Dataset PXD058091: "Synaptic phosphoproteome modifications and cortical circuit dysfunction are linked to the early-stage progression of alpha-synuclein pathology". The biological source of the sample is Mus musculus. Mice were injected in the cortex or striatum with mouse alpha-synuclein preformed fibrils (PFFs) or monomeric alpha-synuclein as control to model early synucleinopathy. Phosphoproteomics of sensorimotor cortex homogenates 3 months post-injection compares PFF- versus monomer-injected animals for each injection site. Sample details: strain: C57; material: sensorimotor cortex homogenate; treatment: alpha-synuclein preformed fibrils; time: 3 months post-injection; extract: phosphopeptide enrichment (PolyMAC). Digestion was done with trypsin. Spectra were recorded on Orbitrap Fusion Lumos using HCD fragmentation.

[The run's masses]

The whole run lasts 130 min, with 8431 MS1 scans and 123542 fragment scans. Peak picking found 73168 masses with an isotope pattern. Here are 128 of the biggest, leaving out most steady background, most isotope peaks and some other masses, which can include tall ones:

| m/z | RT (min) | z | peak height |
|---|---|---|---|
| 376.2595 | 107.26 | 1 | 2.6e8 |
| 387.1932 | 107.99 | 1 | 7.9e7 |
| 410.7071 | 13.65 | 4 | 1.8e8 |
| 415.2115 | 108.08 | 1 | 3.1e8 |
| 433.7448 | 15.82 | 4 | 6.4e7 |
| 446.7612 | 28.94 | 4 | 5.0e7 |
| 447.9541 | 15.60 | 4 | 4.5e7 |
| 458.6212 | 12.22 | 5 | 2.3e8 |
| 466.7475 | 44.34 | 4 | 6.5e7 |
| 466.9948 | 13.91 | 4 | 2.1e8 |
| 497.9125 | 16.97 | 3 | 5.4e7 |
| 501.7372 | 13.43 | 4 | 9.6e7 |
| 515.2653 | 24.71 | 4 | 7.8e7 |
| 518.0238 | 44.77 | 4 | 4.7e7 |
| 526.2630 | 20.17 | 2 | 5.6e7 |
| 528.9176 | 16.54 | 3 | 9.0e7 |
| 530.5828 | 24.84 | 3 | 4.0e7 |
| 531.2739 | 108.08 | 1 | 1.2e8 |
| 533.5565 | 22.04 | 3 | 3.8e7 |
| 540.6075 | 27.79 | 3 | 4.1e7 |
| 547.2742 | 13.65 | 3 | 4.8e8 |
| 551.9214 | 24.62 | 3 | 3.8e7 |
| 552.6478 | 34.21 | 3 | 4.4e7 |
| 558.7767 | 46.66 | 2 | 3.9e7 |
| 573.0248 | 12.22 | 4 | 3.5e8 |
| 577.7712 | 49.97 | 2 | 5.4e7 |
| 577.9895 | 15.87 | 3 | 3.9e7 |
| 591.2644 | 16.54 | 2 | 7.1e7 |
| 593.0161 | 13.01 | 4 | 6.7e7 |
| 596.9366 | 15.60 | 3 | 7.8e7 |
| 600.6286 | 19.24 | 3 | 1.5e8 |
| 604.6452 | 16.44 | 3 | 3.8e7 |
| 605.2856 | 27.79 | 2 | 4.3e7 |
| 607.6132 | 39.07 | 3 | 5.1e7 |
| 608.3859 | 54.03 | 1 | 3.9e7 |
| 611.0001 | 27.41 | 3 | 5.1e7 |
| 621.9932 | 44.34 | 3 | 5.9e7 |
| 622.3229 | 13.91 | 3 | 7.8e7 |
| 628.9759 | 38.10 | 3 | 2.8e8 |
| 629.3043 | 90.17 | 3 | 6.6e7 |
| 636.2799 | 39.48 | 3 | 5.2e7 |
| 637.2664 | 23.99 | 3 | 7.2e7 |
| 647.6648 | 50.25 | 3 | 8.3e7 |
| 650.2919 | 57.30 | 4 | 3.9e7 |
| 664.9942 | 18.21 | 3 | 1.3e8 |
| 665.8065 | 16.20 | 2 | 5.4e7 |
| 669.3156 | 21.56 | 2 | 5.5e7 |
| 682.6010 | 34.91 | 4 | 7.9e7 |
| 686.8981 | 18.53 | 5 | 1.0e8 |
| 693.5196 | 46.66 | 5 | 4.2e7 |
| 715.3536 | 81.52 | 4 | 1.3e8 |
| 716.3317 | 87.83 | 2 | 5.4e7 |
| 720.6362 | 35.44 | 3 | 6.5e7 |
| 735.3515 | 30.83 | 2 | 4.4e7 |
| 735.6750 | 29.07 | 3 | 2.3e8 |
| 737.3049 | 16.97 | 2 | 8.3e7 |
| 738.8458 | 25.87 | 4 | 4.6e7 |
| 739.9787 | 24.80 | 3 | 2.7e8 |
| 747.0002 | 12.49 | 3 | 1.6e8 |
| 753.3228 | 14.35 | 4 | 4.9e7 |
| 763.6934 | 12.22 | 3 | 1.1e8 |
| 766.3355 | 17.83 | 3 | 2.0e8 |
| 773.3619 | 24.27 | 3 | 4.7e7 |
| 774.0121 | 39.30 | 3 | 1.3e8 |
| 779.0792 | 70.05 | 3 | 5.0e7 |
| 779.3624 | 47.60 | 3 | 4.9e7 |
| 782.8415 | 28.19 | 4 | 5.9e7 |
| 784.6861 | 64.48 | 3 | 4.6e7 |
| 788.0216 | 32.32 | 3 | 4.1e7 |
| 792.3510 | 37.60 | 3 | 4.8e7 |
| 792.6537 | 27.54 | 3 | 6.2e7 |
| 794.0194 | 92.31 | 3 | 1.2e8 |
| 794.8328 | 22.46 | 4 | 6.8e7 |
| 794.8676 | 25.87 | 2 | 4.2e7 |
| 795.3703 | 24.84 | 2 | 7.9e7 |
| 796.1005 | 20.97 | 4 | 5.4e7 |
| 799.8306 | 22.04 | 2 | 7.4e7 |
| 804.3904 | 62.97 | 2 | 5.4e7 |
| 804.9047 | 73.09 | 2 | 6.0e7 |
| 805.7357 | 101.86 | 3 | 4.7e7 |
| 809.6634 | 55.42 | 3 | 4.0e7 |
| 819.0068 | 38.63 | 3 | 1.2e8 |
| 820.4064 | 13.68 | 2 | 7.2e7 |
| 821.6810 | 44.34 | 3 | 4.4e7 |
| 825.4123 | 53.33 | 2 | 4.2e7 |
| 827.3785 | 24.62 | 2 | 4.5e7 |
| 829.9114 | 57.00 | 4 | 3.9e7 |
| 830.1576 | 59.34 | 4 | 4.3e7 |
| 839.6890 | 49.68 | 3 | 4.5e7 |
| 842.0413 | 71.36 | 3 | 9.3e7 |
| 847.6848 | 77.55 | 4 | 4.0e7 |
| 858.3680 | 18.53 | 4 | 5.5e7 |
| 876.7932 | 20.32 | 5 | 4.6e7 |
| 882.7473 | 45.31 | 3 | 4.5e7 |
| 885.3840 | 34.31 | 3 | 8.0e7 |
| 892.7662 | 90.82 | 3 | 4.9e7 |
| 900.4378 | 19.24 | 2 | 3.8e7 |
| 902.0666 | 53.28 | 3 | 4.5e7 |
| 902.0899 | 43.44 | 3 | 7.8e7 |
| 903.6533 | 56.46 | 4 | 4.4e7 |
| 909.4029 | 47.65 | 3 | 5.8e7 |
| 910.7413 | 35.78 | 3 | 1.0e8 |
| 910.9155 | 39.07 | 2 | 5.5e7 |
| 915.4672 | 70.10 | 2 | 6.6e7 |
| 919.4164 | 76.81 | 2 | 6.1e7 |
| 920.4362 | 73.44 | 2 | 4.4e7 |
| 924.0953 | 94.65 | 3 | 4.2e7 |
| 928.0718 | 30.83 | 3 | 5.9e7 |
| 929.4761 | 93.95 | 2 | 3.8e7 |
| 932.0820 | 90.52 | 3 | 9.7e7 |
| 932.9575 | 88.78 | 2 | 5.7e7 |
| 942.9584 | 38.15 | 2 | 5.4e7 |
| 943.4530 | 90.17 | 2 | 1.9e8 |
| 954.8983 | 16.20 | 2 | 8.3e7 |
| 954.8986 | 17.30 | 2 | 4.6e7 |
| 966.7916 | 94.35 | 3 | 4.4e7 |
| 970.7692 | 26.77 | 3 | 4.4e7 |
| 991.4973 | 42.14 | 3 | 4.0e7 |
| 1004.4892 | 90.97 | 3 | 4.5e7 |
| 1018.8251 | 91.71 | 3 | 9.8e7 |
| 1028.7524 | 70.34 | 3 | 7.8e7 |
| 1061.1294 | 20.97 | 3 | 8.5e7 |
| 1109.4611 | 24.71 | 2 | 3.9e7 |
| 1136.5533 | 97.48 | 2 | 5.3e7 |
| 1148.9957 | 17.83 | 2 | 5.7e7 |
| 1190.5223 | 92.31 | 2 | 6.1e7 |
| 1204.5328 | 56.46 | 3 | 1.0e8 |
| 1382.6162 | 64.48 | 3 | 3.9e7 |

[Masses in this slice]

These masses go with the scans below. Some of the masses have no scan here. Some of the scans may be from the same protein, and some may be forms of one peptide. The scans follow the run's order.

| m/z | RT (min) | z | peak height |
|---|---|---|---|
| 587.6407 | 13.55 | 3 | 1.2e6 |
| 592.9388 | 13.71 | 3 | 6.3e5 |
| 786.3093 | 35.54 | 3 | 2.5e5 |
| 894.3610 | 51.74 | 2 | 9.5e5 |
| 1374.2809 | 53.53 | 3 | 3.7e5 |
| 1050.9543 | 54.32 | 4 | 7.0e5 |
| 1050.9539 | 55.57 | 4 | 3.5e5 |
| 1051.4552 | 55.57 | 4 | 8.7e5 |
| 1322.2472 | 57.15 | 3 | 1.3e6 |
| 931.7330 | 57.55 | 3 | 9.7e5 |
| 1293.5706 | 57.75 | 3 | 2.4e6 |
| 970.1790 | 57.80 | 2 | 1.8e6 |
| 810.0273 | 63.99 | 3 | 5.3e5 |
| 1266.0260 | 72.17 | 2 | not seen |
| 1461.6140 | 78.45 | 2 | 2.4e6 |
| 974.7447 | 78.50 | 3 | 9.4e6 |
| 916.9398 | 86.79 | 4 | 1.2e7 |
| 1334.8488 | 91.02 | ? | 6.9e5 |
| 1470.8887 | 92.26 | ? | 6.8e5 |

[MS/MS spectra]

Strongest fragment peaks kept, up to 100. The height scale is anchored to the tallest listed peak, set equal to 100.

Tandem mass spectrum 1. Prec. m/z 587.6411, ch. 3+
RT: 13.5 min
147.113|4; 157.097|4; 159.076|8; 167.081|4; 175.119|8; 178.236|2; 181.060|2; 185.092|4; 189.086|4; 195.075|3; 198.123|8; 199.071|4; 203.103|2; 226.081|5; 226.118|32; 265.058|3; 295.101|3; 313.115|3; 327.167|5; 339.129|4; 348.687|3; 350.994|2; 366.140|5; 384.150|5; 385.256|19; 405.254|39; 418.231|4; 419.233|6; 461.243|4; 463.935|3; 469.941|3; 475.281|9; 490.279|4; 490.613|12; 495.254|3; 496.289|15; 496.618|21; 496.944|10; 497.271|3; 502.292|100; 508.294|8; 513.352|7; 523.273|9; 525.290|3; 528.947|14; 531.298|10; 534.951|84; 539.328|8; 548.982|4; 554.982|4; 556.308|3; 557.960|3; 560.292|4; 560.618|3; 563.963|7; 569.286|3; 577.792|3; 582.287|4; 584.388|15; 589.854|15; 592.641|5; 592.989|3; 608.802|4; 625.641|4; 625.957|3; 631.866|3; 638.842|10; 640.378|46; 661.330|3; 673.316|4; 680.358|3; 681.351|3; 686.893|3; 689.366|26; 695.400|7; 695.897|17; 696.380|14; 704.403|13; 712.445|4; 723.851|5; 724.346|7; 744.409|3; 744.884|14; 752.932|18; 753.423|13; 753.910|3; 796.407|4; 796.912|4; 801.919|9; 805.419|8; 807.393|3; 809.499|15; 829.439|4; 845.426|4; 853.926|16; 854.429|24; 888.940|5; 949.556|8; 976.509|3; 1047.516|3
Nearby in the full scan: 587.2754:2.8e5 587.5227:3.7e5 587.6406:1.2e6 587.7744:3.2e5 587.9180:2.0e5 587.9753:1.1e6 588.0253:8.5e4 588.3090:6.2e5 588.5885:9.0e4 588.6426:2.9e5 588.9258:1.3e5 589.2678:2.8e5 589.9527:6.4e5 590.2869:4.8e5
Peak annotations: 175.119 (y1), 385.256 (y3), 513.352 (y4), 584.388 (y5), 712.445 (y6), 809.499 (y7), 405.254 (y7++), 638.842 (y11++), 689.366 (y12++), 801.919 (y14++), 534.951 (y14+++), 563.963 (y15+++), 159.076 (b2), 949.556 (y9-H3PO4), 475.281 (y9-H3PO4++), 539.328 (y10-H3PO4++), 589.854 (y11-H3PO4++), 640.378 (y12-H3PO4++), 680.358 (y12-H2O++), 704.403 (y13-H3PO4++), 744.884 (y13-NH3++), 752.932 (y14-H3PO4++), 348.687 (b7-H2O++), 854.429 (b9-H3PO4), 554.982 (precursor-H3PO4+++), 327.167 (internal PQT), 556.308 (internal PQTTK)
Sequences that fit:
  ASPQTTKAS(ph)PQAKPLR (confidence 99%)

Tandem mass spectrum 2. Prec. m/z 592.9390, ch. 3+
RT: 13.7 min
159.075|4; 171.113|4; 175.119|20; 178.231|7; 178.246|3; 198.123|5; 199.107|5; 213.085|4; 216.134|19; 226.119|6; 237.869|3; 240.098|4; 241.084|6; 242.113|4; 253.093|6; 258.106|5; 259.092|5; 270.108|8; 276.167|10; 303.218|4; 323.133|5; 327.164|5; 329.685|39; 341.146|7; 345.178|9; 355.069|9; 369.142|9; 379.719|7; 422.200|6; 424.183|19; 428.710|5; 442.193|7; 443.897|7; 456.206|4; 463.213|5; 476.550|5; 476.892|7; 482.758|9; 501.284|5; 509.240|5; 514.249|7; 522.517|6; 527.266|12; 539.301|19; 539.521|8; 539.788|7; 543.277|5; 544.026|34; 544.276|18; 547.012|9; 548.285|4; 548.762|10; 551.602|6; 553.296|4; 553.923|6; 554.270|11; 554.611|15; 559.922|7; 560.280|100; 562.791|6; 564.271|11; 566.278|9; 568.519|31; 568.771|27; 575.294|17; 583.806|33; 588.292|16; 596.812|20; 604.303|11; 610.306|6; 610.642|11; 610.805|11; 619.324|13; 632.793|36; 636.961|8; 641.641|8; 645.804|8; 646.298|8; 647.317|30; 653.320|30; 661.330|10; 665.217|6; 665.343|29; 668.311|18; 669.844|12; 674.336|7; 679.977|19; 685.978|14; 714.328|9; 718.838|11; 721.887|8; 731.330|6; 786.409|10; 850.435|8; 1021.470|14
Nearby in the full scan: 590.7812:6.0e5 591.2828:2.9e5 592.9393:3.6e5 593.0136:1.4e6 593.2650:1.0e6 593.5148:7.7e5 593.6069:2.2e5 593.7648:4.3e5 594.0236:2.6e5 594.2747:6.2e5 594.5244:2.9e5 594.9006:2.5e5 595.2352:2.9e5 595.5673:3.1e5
Peak annotations: 175.119 (y1), 276.167 (y2), 329.685 (y5++), 632.793 (y10++), 668.311 (y11++), 718.838 (y12++), 270.108 (b3), 341.146 (b4), 442.193 (b5), 583.806 (y10-H3PO4++), 619.324 (y11-H3PO4++), 669.844 (y12-H3PO4++), 323.133 (b4-H2O), 424.183 (b5-H2O), 1021.470 (b11-H3PO4), 242.113 (a3), 560.280 (precursor-H3PO4+++), 226.119 (internal APG), 327.164 (internal TAPG)
Sequences that fit:
  (pyro)-QASATAPGRES(ph)PRETR (confidence 99%)

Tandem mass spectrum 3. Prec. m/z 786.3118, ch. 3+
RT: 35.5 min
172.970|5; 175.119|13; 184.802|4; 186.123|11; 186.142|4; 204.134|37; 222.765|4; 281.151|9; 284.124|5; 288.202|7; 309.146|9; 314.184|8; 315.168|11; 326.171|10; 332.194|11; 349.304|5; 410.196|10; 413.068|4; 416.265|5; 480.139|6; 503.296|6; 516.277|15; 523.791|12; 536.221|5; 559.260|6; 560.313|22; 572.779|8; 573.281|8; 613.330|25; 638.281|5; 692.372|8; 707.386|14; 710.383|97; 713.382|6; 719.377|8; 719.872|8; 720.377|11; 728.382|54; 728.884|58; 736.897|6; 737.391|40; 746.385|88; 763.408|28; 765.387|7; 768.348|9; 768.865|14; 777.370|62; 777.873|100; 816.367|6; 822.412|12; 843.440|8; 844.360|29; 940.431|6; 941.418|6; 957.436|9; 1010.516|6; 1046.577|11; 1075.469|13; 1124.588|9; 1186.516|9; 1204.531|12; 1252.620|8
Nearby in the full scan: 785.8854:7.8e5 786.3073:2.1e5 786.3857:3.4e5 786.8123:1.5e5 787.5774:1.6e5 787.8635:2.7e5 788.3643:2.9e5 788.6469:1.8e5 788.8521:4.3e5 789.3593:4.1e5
Peak annotations: 175.119 (y1), 288.202 (y2), 416.265 (y3), 503.296 (y4), 560.313 (y5), 707.386 (y6), 822.412 (y7), 957.436 (b8)
Sequences that fit:
  QREQQDTAES(ph)S(ph)DDFGSQLR (confidence 80%)
  QREQQDT(ph)AES(ph)SDDFGSQLR (confidence 5%)
Localization is not certain.

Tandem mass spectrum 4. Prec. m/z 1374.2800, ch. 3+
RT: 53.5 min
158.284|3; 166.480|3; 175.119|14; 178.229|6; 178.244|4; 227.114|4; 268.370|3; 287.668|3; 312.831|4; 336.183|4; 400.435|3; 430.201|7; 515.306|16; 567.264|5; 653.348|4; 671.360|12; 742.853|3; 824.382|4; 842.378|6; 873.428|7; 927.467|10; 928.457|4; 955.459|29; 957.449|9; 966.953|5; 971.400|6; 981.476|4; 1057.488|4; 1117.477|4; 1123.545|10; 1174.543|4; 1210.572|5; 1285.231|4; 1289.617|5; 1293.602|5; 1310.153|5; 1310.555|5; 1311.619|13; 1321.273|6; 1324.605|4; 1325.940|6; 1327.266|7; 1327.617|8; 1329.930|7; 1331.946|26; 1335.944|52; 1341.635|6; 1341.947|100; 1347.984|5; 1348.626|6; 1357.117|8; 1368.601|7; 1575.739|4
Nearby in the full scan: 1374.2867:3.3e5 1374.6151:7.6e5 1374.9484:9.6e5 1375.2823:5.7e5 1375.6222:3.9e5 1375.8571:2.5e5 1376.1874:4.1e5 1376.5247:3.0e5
Peak annotations: 175.119 (y1), 515.306 (y4), 971.400 (y8), 430.201 (b4), 567.264 (b5), 842.378 (b8), 955.459 (b9), 1123.545 (b11), 1210.572 (b12), 1311.619 (b13), 1575.739 (b31++), 671.360 (y6-H3PO4), 336.183 (y6-H3PO4++), 873.428 (y8-H3PO4), 1117.477 (y10-H3PO4), 227.114 (b2-NH3), 1293.602 (b13-H2O), 927.467 (a9), 1341.635 (precursor-H3PO4+++), 1368.601 (precursor-NH3+++)
Sequences that fit:
  SRGEHSSTLPASTPSYTSGTSPTSLSSLEEDSDSS(ph)PSRR (confidence 75%)
  SRGEHSSTLPASTPSYTSGTSPTSLSSLEEDSDS(ph)SPSRR (confidence 10%)
Localization is not certain.

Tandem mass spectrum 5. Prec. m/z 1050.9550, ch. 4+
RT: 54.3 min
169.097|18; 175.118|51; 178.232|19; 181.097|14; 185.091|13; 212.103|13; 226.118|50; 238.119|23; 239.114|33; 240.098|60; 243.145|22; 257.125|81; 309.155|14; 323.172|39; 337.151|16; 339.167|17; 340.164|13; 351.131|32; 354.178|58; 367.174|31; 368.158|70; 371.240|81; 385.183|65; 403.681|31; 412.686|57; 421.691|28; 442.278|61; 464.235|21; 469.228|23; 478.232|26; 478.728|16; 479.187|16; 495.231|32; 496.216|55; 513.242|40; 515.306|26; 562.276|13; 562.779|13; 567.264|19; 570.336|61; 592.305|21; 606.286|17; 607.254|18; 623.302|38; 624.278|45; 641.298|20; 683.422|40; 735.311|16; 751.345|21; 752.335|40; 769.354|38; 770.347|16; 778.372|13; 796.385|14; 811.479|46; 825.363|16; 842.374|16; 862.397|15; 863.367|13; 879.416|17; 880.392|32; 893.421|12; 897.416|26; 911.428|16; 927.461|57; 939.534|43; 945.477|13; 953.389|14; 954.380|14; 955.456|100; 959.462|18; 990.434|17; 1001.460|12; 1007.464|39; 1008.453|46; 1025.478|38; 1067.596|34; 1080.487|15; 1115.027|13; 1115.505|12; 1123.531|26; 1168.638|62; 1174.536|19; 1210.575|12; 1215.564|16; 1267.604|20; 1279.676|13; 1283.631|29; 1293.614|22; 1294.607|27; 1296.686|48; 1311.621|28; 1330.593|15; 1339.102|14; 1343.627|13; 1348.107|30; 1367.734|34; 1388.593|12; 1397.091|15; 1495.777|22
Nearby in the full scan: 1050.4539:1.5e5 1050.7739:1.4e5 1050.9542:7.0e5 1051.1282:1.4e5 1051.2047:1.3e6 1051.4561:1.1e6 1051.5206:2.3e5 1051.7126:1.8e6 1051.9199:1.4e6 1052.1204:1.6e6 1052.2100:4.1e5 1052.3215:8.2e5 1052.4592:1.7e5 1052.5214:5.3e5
Peak annotations: 175.118 (y1), 515.306 (y4), 567.264 (b5), 842.374 (b8), 421.691 (b8++), 955.456 (b9), 478.232 (b9++), 1123.531 (b11), 562.276 (b11++), 1210.575 (b12), 1311.621 (b13), 953.389 (y8-H2O), 412.686 (b8-H2O++), 469.228 (b9-H2O++), 1293.614 (b13-H2O), 1294.607 (b13-NH3), 927.461 (a9), 1283.631 (a13), 562.779 (b11++ 13C)
Sequences that fit:
  SRGEHSSTLPASTPSYTSGTS(ph)PTSLSSLEEDSDSS(ph)PSRR (confidence 15%)
  SRGEHSSTLPASTPS(ph)YTSGTSPTSLSSLEEDSDSS(ph)PSRR (confidence 10%)
  SRGEHSSTLPASTPSYTS(ph)GTSPTSLSSLEEDSDSS(ph)PSRR (confidence 5%)
Localization is not certain.

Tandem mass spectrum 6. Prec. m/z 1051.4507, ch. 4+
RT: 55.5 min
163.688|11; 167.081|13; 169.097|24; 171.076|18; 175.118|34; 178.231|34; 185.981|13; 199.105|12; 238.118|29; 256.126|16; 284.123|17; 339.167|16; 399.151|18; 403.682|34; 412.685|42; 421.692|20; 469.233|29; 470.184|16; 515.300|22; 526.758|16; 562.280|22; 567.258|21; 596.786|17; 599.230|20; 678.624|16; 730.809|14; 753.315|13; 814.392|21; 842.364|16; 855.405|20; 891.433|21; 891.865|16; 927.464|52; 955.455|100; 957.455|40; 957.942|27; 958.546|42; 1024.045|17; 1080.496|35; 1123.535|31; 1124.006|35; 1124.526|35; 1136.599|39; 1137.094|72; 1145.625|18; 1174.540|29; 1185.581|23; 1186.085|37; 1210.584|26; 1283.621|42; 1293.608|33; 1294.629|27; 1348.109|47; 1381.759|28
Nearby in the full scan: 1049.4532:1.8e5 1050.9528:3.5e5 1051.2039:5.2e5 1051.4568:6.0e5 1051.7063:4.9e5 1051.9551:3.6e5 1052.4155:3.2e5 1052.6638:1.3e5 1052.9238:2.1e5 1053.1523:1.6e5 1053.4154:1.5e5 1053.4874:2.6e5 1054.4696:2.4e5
Peak annotations: 175.118 (y1), 515.300 (y4), 891.433 (y8), 567.258 (b5), 842.364 (b8), 421.692 (b8++), 955.455 (b9), 526.758 (b10++), 1123.535 (b11), 562.280 (b11++), 1210.584 (b12), 412.685 (b8-H2O++), 469.233 (b9-H2O++), 596.786 (b12-H2O++), 1293.608 (b13-H3PO4), 927.464 (a9), 238.118 (internal PAS-H2O), 256.126 (internal PAS)
Sequences that fit:
  SRGEHSSTLPAST(ph)PSYTSGTS(ph)PTSLSSLEEDSDSSPSRR with an M+2 precursor (confidence 15%)
  SRGEHSSTLPAST(ph)PSYTSGTSPTSLSSLEEDSDSS(ph)PSRR with an M+2 precursor (confidence 10%)
  SRGEHSSTLPAST(ph)PSYTSGTSPTSLS(ph)SLEEDSDSSPSRR with an M+2 precursor (confidence 5%)
Localization is not certain.

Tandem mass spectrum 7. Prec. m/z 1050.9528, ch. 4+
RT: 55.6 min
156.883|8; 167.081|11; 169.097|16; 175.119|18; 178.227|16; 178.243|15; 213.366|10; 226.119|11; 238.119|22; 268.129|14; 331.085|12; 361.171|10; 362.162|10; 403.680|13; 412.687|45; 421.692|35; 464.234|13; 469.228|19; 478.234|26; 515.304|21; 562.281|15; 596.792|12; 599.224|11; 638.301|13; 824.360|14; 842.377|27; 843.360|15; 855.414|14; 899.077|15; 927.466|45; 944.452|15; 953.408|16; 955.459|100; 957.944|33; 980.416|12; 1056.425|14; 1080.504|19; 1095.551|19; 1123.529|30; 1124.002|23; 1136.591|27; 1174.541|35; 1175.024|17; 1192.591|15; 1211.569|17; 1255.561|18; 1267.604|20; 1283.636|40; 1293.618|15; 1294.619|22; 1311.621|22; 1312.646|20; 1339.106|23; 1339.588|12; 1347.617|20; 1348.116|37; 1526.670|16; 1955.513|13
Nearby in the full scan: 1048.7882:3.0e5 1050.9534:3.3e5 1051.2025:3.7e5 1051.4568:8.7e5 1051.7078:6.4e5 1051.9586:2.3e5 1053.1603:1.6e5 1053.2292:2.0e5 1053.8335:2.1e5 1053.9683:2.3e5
Peak annotations: -
Sequences that fit: no reliable match

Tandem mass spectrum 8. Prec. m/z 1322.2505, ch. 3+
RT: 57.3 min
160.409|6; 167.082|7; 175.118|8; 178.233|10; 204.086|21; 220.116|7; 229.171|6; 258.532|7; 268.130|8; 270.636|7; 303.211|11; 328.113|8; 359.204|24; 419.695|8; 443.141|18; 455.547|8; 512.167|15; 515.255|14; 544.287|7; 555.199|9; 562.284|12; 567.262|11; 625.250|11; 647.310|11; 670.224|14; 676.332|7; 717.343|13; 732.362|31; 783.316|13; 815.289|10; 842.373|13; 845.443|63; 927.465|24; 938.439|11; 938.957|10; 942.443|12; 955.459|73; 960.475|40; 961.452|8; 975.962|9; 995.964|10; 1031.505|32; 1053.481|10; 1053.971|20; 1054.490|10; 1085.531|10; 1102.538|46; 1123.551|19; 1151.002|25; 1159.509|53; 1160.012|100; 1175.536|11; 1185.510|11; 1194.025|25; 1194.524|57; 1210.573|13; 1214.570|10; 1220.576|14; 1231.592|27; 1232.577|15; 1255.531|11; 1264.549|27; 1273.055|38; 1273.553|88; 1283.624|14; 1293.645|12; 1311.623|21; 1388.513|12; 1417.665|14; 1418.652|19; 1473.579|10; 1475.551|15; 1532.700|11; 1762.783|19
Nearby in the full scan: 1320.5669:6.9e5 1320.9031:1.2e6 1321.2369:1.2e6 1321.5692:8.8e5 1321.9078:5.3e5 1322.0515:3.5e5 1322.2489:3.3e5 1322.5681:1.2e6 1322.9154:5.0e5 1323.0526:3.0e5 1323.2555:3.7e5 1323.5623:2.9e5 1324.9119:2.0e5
Peak annotations: 175.118 (y1), 359.204 (y3), 815.289 (y7), 1388.513 (y12), 1475.551 (y13), 567.262 (b5), 842.373 (b8), 955.459 (b9), 1123.551 (b11), 562.284 (b11++), 1210.573 (b12), 1311.623 (b13), 515.255 (y5-H3PO4), 938.439 (b9-NH3), 647.310 (b13-H2O++), 927.465 (a9), 1283.624 (a13)
Sequences that fit:
  SRGEHSSTLPASTPSYTSGTSPTSLSSLEEDSDSS(ph)PSR (confidence 70%)
  SRGEHSSTLPASTPSYTSGTSPTSLSSLEEDSDS(ph)SPSR (confidence 15%)
Localization is not certain.

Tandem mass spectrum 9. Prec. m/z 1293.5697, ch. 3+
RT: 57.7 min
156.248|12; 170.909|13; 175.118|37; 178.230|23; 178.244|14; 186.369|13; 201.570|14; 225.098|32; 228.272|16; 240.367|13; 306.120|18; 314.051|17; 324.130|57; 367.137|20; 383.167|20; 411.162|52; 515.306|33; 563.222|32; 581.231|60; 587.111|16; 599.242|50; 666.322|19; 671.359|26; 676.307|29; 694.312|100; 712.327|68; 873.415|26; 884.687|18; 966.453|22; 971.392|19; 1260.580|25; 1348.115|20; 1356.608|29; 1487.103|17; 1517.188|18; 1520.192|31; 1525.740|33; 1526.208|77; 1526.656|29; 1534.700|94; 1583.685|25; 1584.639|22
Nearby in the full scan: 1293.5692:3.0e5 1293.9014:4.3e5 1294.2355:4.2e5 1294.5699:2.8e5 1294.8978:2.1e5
Peak annotations: 175.118 (y1), 515.306 (y4), 971.392 (y8), 1583.685 (y30++), 324.130 (b3), 411.162 (b4), 599.242 (b6), 712.327 (b7), 671.359 (y6-H3PO4), 873.415 (y8-H3PO4), 966.453 (y18-H3PO4++), 1356.608 (y26-H3PO4++), 1526.656 (y29-NH3++), 1534.700 (y30-H3PO4++), 306.120 (b3-H2O), 581.231 (b6-H2O), 694.312 (b7-H2O), 383.167 (a4), 1260.580 (precursor-H3PO4+++), 225.098 (internal HS)
Sequences that fit:
  GEHSSTLPASTPSYTSGTSPTSLSSLEEDSDSS(ph)PSRR with an M+1 precursor (confidence 75%)
  GEHSSTLPASTPSYTSGTSPTSLSSLEEDSDS(ph)SPSRR with an M+1 precursor (confidence 10%)
Localization is not certain.

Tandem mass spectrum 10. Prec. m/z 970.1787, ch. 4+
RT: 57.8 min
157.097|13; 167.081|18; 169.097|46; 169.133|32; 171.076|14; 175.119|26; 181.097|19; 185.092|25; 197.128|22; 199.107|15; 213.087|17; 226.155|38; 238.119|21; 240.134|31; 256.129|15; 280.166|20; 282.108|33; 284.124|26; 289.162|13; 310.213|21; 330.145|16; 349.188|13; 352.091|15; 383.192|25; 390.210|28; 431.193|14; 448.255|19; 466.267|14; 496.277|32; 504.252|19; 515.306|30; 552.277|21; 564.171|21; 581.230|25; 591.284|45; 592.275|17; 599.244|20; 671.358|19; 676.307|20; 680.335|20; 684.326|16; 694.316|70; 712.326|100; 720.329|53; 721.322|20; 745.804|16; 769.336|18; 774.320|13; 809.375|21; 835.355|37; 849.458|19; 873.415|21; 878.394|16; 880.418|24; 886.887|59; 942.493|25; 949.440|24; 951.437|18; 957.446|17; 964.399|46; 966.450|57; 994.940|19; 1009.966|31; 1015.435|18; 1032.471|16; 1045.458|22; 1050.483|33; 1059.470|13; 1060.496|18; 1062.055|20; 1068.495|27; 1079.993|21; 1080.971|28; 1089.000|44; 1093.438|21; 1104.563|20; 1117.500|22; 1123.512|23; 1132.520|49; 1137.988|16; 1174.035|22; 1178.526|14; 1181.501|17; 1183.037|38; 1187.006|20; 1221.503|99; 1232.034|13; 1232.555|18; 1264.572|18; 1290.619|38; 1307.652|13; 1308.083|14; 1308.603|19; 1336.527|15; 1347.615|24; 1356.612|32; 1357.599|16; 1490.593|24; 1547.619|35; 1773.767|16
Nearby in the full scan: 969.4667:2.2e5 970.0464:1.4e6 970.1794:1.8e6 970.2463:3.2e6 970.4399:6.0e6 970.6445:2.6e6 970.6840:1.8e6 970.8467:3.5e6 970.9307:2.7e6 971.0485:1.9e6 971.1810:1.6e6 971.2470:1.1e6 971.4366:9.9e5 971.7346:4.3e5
Peak annotations: 175.119 (y1), 515.306 (y4), 769.336 (y6), 1015.435 (y18++), 1137.988 (y21++), 1181.501 (y22++), 1232.034 (y23++), 599.244 (b6), 712.326 (b7), 809.375 (b8), 880.418 (b9), 1068.495 (b11), 671.358 (y6-H3PO4), 873.415 (y8-H3PO4), 1117.500 (y10-H3PO4), 966.450 (y18-H3PO4++), 1009.966 (y19-H3PO4++), 1060.496 (y20-H3PO4++), 1089.000 (y21-H3PO4++), 1132.520 (y22-H3PO4++), 1183.037 (y23-H3PO4++), 1264.572 (y24-H3PO4++), 1308.083 (y25-H3PO4++), 1356.612 (y26-H3PO4++), 581.230 (b6-H2O), 694.316 (b7-H2O), 949.440 (b10-H2O), 1050.483 (b11-H2O), 238.119 (internal PAS-H2O), 256.129 (internal PAS), 352.091 (internal SS(ph)P)
Sequences that fit:
  GEHSSTLPASTPSYTSGTSPTSLSSLEEDSDSS(ph)PSRR (confidence 70%)
  GEHSSTLPASTPSYTSGTSPTSLSSLEEDSDS(ph)SPSRR (confidence 20%)
Localization is not certain.

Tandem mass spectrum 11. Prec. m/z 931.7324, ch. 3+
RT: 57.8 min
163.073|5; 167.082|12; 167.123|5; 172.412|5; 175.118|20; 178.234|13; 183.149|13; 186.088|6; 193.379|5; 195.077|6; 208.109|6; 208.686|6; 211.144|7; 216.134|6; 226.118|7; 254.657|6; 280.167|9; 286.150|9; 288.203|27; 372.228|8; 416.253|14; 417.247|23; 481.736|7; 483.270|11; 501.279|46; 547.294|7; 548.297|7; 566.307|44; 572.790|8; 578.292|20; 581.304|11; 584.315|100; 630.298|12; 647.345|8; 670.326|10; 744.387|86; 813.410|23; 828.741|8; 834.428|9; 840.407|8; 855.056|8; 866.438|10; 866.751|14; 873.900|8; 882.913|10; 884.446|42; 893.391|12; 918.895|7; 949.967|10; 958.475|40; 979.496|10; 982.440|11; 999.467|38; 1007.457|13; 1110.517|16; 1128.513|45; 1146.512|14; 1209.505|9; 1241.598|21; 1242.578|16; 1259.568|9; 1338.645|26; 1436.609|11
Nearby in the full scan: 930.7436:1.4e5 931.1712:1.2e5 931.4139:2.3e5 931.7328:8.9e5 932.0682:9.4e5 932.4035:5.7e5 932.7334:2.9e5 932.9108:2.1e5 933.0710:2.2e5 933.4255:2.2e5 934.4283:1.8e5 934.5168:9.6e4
Peak annotations: 175.118 (y1), 288.203 (y2), 417.247 (y3), 647.345 (y5), 744.387 (y6), 982.440 (y8), 1436.609 (y12), 286.150 (b2), 501.279 (b4), 630.298 (y5-NH3), 813.410 (y7-H3PO4), 893.391 (y7-H2O), 884.446 (y8-H3PO4), 999.467 (y9-H3PO4), 1128.513 (y10-H3PO4), 1241.598 (y11-H3PO4), 1338.645 (y12-H3PO4), 1007.457 (y18-H3PO4++), 483.270 (b4-H2O), 584.315 (b5-H3PO4), 979.496 (b9-H3PO4), 1259.568 (b11-H3PO4), 183.149 (internal PI-CO), 211.144 (internal PI), 216.134 (internal SK)
Sequences that fit:
  ERSKT(ph)PPSNLS(ph)PIEDAS(ph)PTEELR (confidence 85%)
  ERS(ph)KTPPSNLS(ph)PIEDAS(ph)PTEELR (confidence 5%)
  ERSKTPPS(ph)NLS(ph)PIEDAS(ph)PTEELR (confidence 5%)
Localization is not certain.

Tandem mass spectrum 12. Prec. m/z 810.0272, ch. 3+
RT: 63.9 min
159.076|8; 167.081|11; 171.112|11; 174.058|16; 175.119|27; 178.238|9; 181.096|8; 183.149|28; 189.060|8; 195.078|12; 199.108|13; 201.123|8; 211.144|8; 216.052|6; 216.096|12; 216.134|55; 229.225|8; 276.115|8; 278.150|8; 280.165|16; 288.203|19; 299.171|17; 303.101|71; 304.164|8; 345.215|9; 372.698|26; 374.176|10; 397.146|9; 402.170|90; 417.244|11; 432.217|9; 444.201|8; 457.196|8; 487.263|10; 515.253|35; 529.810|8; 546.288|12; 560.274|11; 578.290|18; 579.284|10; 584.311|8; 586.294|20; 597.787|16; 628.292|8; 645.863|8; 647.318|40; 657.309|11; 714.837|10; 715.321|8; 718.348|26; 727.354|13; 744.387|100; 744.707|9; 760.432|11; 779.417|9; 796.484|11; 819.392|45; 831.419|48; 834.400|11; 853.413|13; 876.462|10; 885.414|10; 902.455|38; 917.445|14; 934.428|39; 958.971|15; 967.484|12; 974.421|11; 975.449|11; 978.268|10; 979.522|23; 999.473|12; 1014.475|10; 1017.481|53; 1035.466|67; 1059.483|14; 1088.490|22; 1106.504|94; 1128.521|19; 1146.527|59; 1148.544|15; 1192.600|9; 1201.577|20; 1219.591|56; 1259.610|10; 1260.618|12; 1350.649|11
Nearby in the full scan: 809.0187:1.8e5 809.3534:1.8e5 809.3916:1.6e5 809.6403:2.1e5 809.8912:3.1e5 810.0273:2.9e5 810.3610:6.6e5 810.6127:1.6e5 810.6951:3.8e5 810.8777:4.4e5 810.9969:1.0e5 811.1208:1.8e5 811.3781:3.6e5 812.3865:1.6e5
Compared with scan 11, this peptide measures about 365.12 Da lighter. Recurring here: that scan's y1, y2, y3 and y6.
Peak annotations: 175.119 (y1), 288.203 (y2), 417.244 (y3), 546.288 (y4), 744.387 (y6), 372.698 (y6++), 831.419 (y7), 902.455 (y8), 1017.481 (y9), 1146.527 (y10), 1259.610 (y11), 216.134 (b2), 397.146 (b3), 727.354 (y6-NH3), 999.473 (y9-H2O), 1128.521 (y10-H2O), 967.484 (y18-H3PO4++), 199.108 (b2-NH3), 299.171 (b3-H3PO4), 444.201 (b8-H2O++), 657.309 (b12-H3PO4++), 1260.618 (y11 13C)
Sequences that fit:
  SKT(ph)PPSNLS(ph)PIEDASPTEELR (confidence 65%)
  SKT(ph)PPS(ph)NLSPIEDASPTEELR (confidence 30%)
Localization is not certain.

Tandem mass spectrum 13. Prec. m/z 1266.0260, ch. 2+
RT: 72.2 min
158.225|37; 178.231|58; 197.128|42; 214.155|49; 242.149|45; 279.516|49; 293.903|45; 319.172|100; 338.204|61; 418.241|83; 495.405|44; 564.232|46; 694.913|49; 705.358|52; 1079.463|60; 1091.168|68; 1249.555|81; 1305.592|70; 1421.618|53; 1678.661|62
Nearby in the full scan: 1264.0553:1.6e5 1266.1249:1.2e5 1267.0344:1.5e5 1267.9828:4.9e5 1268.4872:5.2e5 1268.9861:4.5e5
Peak annotations: 319.172 (y3), 418.241 (y4), 705.358 (y7), 1305.592 (y12), 242.149 (b2), 338.204 (b3-NH3), 214.155 (a2)
Sequences that fit:
  QILEMS(ph)AEEDNLEEDDTAVSGR (confidence 60%)

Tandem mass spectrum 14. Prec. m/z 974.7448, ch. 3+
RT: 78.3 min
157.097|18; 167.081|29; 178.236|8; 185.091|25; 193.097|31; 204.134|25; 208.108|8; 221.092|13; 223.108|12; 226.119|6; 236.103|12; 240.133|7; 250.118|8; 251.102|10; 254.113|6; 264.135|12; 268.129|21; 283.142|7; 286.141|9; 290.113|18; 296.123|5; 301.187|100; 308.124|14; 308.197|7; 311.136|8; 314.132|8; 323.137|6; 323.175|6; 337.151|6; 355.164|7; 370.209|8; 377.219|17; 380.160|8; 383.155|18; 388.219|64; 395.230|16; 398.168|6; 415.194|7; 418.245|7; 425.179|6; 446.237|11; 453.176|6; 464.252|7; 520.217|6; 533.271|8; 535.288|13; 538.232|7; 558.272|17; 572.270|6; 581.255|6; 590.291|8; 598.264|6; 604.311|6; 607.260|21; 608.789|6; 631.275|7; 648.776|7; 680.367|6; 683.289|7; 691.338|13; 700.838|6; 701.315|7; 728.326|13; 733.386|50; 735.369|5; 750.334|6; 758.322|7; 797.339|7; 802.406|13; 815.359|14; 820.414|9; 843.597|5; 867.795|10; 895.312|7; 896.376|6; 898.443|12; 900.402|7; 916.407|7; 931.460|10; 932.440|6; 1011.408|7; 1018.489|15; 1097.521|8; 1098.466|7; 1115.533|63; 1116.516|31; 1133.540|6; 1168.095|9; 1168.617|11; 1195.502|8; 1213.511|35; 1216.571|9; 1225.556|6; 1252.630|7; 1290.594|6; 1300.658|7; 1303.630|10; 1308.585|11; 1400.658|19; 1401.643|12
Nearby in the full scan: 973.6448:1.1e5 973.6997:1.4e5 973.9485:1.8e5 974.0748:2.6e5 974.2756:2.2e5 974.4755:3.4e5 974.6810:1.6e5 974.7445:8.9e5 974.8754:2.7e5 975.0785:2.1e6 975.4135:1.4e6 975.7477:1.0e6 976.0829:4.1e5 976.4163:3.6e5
Peak annotations: 204.134 (y2), 301.187 (y3), 388.219 (y4), 535.288 (y5), 733.386 (y7), 1213.511 (y11), 607.260 (y11++), 221.092 (b2), 308.124 (b3), 370.209 (y4-H2O), 802.406 (y8-H3PO4), 931.460 (y9-H3PO4), 1011.408 (y9-H2O), 1018.489 (y10-H3PO4), 1115.533 (y11-H3PO4), 1195.502 (y11-H2O), 558.272 (y11-H3PO4++), 608.789 (y12-H3PO4++), 648.776 (y12-H2O++), 1400.658 (y14-H3PO4), 700.838 (y14-H3PO4++), 290.113 (b3-H2O), 453.176 (b4-H2O), 193.097 (a2), 157.097 (internal SP-CO), 167.081 (internal SP-H2O), 185.091 (internal SP), 223.108 (internal YS-CO), 251.102 (internal YS), 268.129 (internal PST-H2O), 283.142 (internal YF-CO), 286.141 (internal PST), 296.123 (internal PSE-H2O), 308.197 (internal PPL), 311.136 (internal YF), 314.132 (internal PSE), 380.160 (internal SYF-H2O), 395.230 (internal SPPL), 398.168 (internal SYF)
Sequences that fit:
  GYSYFTGSSPPLS(ph)PSTPSES(ph)PTFSPGK (confidence 35%)
  GYSYFTGSS(ph)PPLSPSTPSES(ph)PTFSPGK (confidence 35%)
  GYSYFTGS(ph)SPPLSPSTPSES(ph)PTFSPGK (confidence 10%)
  GYSYFT(ph)GSSPPLSPSTPSES(ph)PTFSPGK (confidence 10%)
Localization is not certain.

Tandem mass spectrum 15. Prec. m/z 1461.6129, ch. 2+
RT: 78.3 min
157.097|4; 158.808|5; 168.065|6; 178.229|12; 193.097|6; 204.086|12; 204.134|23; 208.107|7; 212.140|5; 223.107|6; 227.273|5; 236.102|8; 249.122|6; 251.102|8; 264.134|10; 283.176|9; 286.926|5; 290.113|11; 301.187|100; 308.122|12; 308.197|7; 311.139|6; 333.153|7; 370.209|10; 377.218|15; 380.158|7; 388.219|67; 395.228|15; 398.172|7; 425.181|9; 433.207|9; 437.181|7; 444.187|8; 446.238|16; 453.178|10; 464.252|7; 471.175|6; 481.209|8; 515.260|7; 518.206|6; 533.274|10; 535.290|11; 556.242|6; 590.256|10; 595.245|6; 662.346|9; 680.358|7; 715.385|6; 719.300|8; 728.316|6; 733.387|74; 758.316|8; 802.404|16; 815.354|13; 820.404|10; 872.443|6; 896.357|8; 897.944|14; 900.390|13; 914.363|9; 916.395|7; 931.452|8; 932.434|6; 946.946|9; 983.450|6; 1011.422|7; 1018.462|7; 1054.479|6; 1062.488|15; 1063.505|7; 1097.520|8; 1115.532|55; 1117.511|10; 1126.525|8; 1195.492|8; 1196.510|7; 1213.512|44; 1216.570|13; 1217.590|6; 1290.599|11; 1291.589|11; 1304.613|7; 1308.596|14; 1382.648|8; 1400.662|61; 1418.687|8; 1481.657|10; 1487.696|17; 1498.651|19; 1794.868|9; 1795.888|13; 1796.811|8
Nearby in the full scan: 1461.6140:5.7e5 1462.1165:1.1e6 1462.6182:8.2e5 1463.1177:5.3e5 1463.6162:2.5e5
Peak annotations: 204.134 (y2), 301.187 (y3), 388.219 (y4), 535.290 (y5), 733.387 (y7), 900.390 (y8), 1213.512 (y11), 1498.651 (y14), 946.946 (y18++), 308.122 (b3), 719.300 (b6), 283.176 (y3-H2O), 370.209 (y4-H2O), 715.385 (y7-H2O), 802.404 (y8-H3PO4), 931.452 (y9-H3PO4), 1011.422 (y9-H2O), 1115.532 (y11-H3PO4), 1195.492 (y11-H2O), 1196.510 (y11-NH3), 1216.570 (y12-H3PO4), 1400.662 (y14-H3PO4), 1487.696 (y15-H3PO4), 1794.868 (y18-H3PO4), 897.944 (y18-H3PO4++), 290.113 (b3-H2O), 453.178 (b4-H2O), 758.316 (b7-H2O), 193.097 (a2), 223.107 (internal YS-CO), 249.122 (internal FT), 251.102 (internal YS), 308.197 (internal PPL), 311.139 (internal YF), 380.158 (internal SYF-H2O), 395.228 (internal PPLS), 398.172 (internal SYF), 433.207 (internal PTFS)
Sequences that fit:
  GYSYFTGSS(ph)PPLSPSTPSES(ph)PTFSPGK (confidence 70%)
  GYSYFTGS(ph)SPPLSPSTPSES(ph)PTFSPGK (confidence 25%)
Localization is not certain.

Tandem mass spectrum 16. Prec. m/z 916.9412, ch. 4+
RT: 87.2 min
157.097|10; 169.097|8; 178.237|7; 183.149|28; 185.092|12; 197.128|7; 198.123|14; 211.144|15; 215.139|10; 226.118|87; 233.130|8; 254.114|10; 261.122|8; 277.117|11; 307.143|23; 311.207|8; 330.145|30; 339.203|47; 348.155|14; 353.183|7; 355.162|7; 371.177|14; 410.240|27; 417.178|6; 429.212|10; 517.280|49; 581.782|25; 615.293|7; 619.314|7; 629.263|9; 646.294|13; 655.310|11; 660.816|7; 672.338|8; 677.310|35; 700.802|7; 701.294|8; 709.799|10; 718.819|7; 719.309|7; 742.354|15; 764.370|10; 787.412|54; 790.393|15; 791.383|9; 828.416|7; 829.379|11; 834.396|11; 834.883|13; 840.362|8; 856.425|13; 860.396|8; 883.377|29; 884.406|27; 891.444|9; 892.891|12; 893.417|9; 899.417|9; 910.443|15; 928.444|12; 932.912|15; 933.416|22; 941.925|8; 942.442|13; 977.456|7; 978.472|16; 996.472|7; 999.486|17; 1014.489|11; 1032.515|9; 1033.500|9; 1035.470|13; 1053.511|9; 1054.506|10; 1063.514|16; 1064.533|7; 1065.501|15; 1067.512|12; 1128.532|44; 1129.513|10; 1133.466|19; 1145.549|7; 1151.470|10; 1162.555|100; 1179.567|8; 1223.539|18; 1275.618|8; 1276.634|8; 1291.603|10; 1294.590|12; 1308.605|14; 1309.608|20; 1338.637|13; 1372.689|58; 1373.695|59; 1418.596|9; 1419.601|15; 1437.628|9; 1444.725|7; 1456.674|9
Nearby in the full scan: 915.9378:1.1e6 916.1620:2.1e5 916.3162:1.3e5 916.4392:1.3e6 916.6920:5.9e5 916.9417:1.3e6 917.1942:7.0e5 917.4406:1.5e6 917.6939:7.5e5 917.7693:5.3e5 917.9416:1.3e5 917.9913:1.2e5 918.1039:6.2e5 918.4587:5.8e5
Peak annotations: 307.143 (y2), 517.280 (y4), 677.310 (y5), 790.393 (y6), 891.444 (y7), 978.472 (y8), 1065.501 (y9), 1162.555 (y10), 581.782 (y10++), 1372.689 (y12), 185.092 (b2), 1151.470 (b11), 254.114 (b3-H2O), 353.183 (b4-H2O), 1133.466 (b11-H2O), 1338.637 (b14-H3PO4), 1418.596 (b14-H2O), 709.799 (b14-H2O++), 883.377 (b17-H2O++), 932.912 (b18-H2O++), 1291.603 (b25-NH3++), 157.097 (a2), 330.145 (internal SPY-H2O), 339.203 (internal PQI), 348.155 (internal SPY), 371.177 (internal LC(cam)P), 410.240 (internal PQIA), 672.338 (internal PYSVPQ), 933.416 (b18-H2O++ 13C), 1373.695 (y12 13C), 1419.601 (b14-H2O 13C)
Sequences that fit:
  SPSVS(ph)PDRGSTPTSPYSVPQIAPLPSSTLC(cam)PIC(cam)K with an M+1 precursor (confidence 45%)
  SPS(ph)VSPDRGSTPTSPYSVPQIAPLPSSTLC(cam)PIC(cam)K with an M+1 precursor (confidence 20%)
  S(ph)PSVSPDRGSTPTSPYSVPQIAPLPSSTLC(cam)PIC(cam)K with an M+1 precursor (confidence 15%)
Localization is not certain.

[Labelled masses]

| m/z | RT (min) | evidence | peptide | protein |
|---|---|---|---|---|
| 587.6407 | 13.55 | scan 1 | ASPQTTKAS(ph)PQAKPLR | Bsn |
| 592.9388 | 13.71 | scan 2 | (pyro)-QASATAPGRES(ph)PRETR | Bsn |
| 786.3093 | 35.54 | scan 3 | QREQQDTAES(ph)S(ph)DDFGSQLR (site uncertain) | Bsn |
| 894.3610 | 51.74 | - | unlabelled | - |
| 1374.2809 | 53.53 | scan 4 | SRGEHSSTLPASTPSYTSGTSPTSLSSLEEDSDSS(ph)PSRR (site uncertain) | Bsn |
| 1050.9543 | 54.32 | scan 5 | SRGEHSSTLPASTPSYTSGTS(ph)PTSLSSLEEDSDSS(ph)PSRR (only a guess) | Bsn, if the peptide is right |
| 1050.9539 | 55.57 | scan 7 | unlabelled | - |
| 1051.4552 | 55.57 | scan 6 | SRGEHSSTLPAST(ph)PSYTSGTS(ph)PTSLSSLEEDSDSSPSRR with an M+2 precursor (only a guess) | Bsn, if the peptide is right |
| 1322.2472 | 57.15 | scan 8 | SRGEHSSTLPASTPSYTSGTSPTSLSSLEEDSDSS(ph)PSR (site uncertain) | Bsn |
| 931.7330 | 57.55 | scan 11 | ERSKT(ph)PPSNLS(ph)PIEDAS(ph)PTEELR (site uncertain) | Bsn |
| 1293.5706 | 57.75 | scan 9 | GEHSSTLPASTPSYTSGTSPTSLSSLEEDSDSS(ph)PSRR with an M+1 precursor (site uncertain) | Bsn |
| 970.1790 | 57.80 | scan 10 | GEHSSTLPASTPSYTSGTSPTSLSSLEEDSDSS(ph)PSRR (site uncertain) | Bsn |
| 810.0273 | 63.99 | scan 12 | SKT(ph)PPSNLS(ph)PIEDASPTEELR (site uncertain) | Bsn |
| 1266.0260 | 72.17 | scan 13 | QILEMS(ph)AEEDNLEEDDTAVSGR (uncertain) | Bsn, if the peptide is right |
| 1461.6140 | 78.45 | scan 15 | GYSYFTGSS(ph)PPLSPSTPSES(ph)PTFSPGK (site uncertain) | Bsn |
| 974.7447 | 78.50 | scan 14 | GYSYFTGSSPPLS(ph)PSTPSES(ph)PTFSPGK (site uncertain) | Bsn |
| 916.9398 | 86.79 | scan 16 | SPSVS(ph)PDRGSTPTSPYSVPQIAPLPSSTLC(cam)PIC(cam)K with an M+1 precursor (only a guess) | Bsn, if the peptide is right |
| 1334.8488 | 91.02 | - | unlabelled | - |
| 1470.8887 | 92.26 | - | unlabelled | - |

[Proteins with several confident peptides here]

- Scans 1, 2, 3, 4, 8, 9, 10, 11, 12, 14 and 15: 9 peptides of Protein bassoon (Bsn, O88737). These scans cover residues 95-110, 592-607, 808-826, 985-1023, 1098-1120 and 1474-1500 of its 3942 residues. Scans 5, 6, 13 and 16 may belong here too.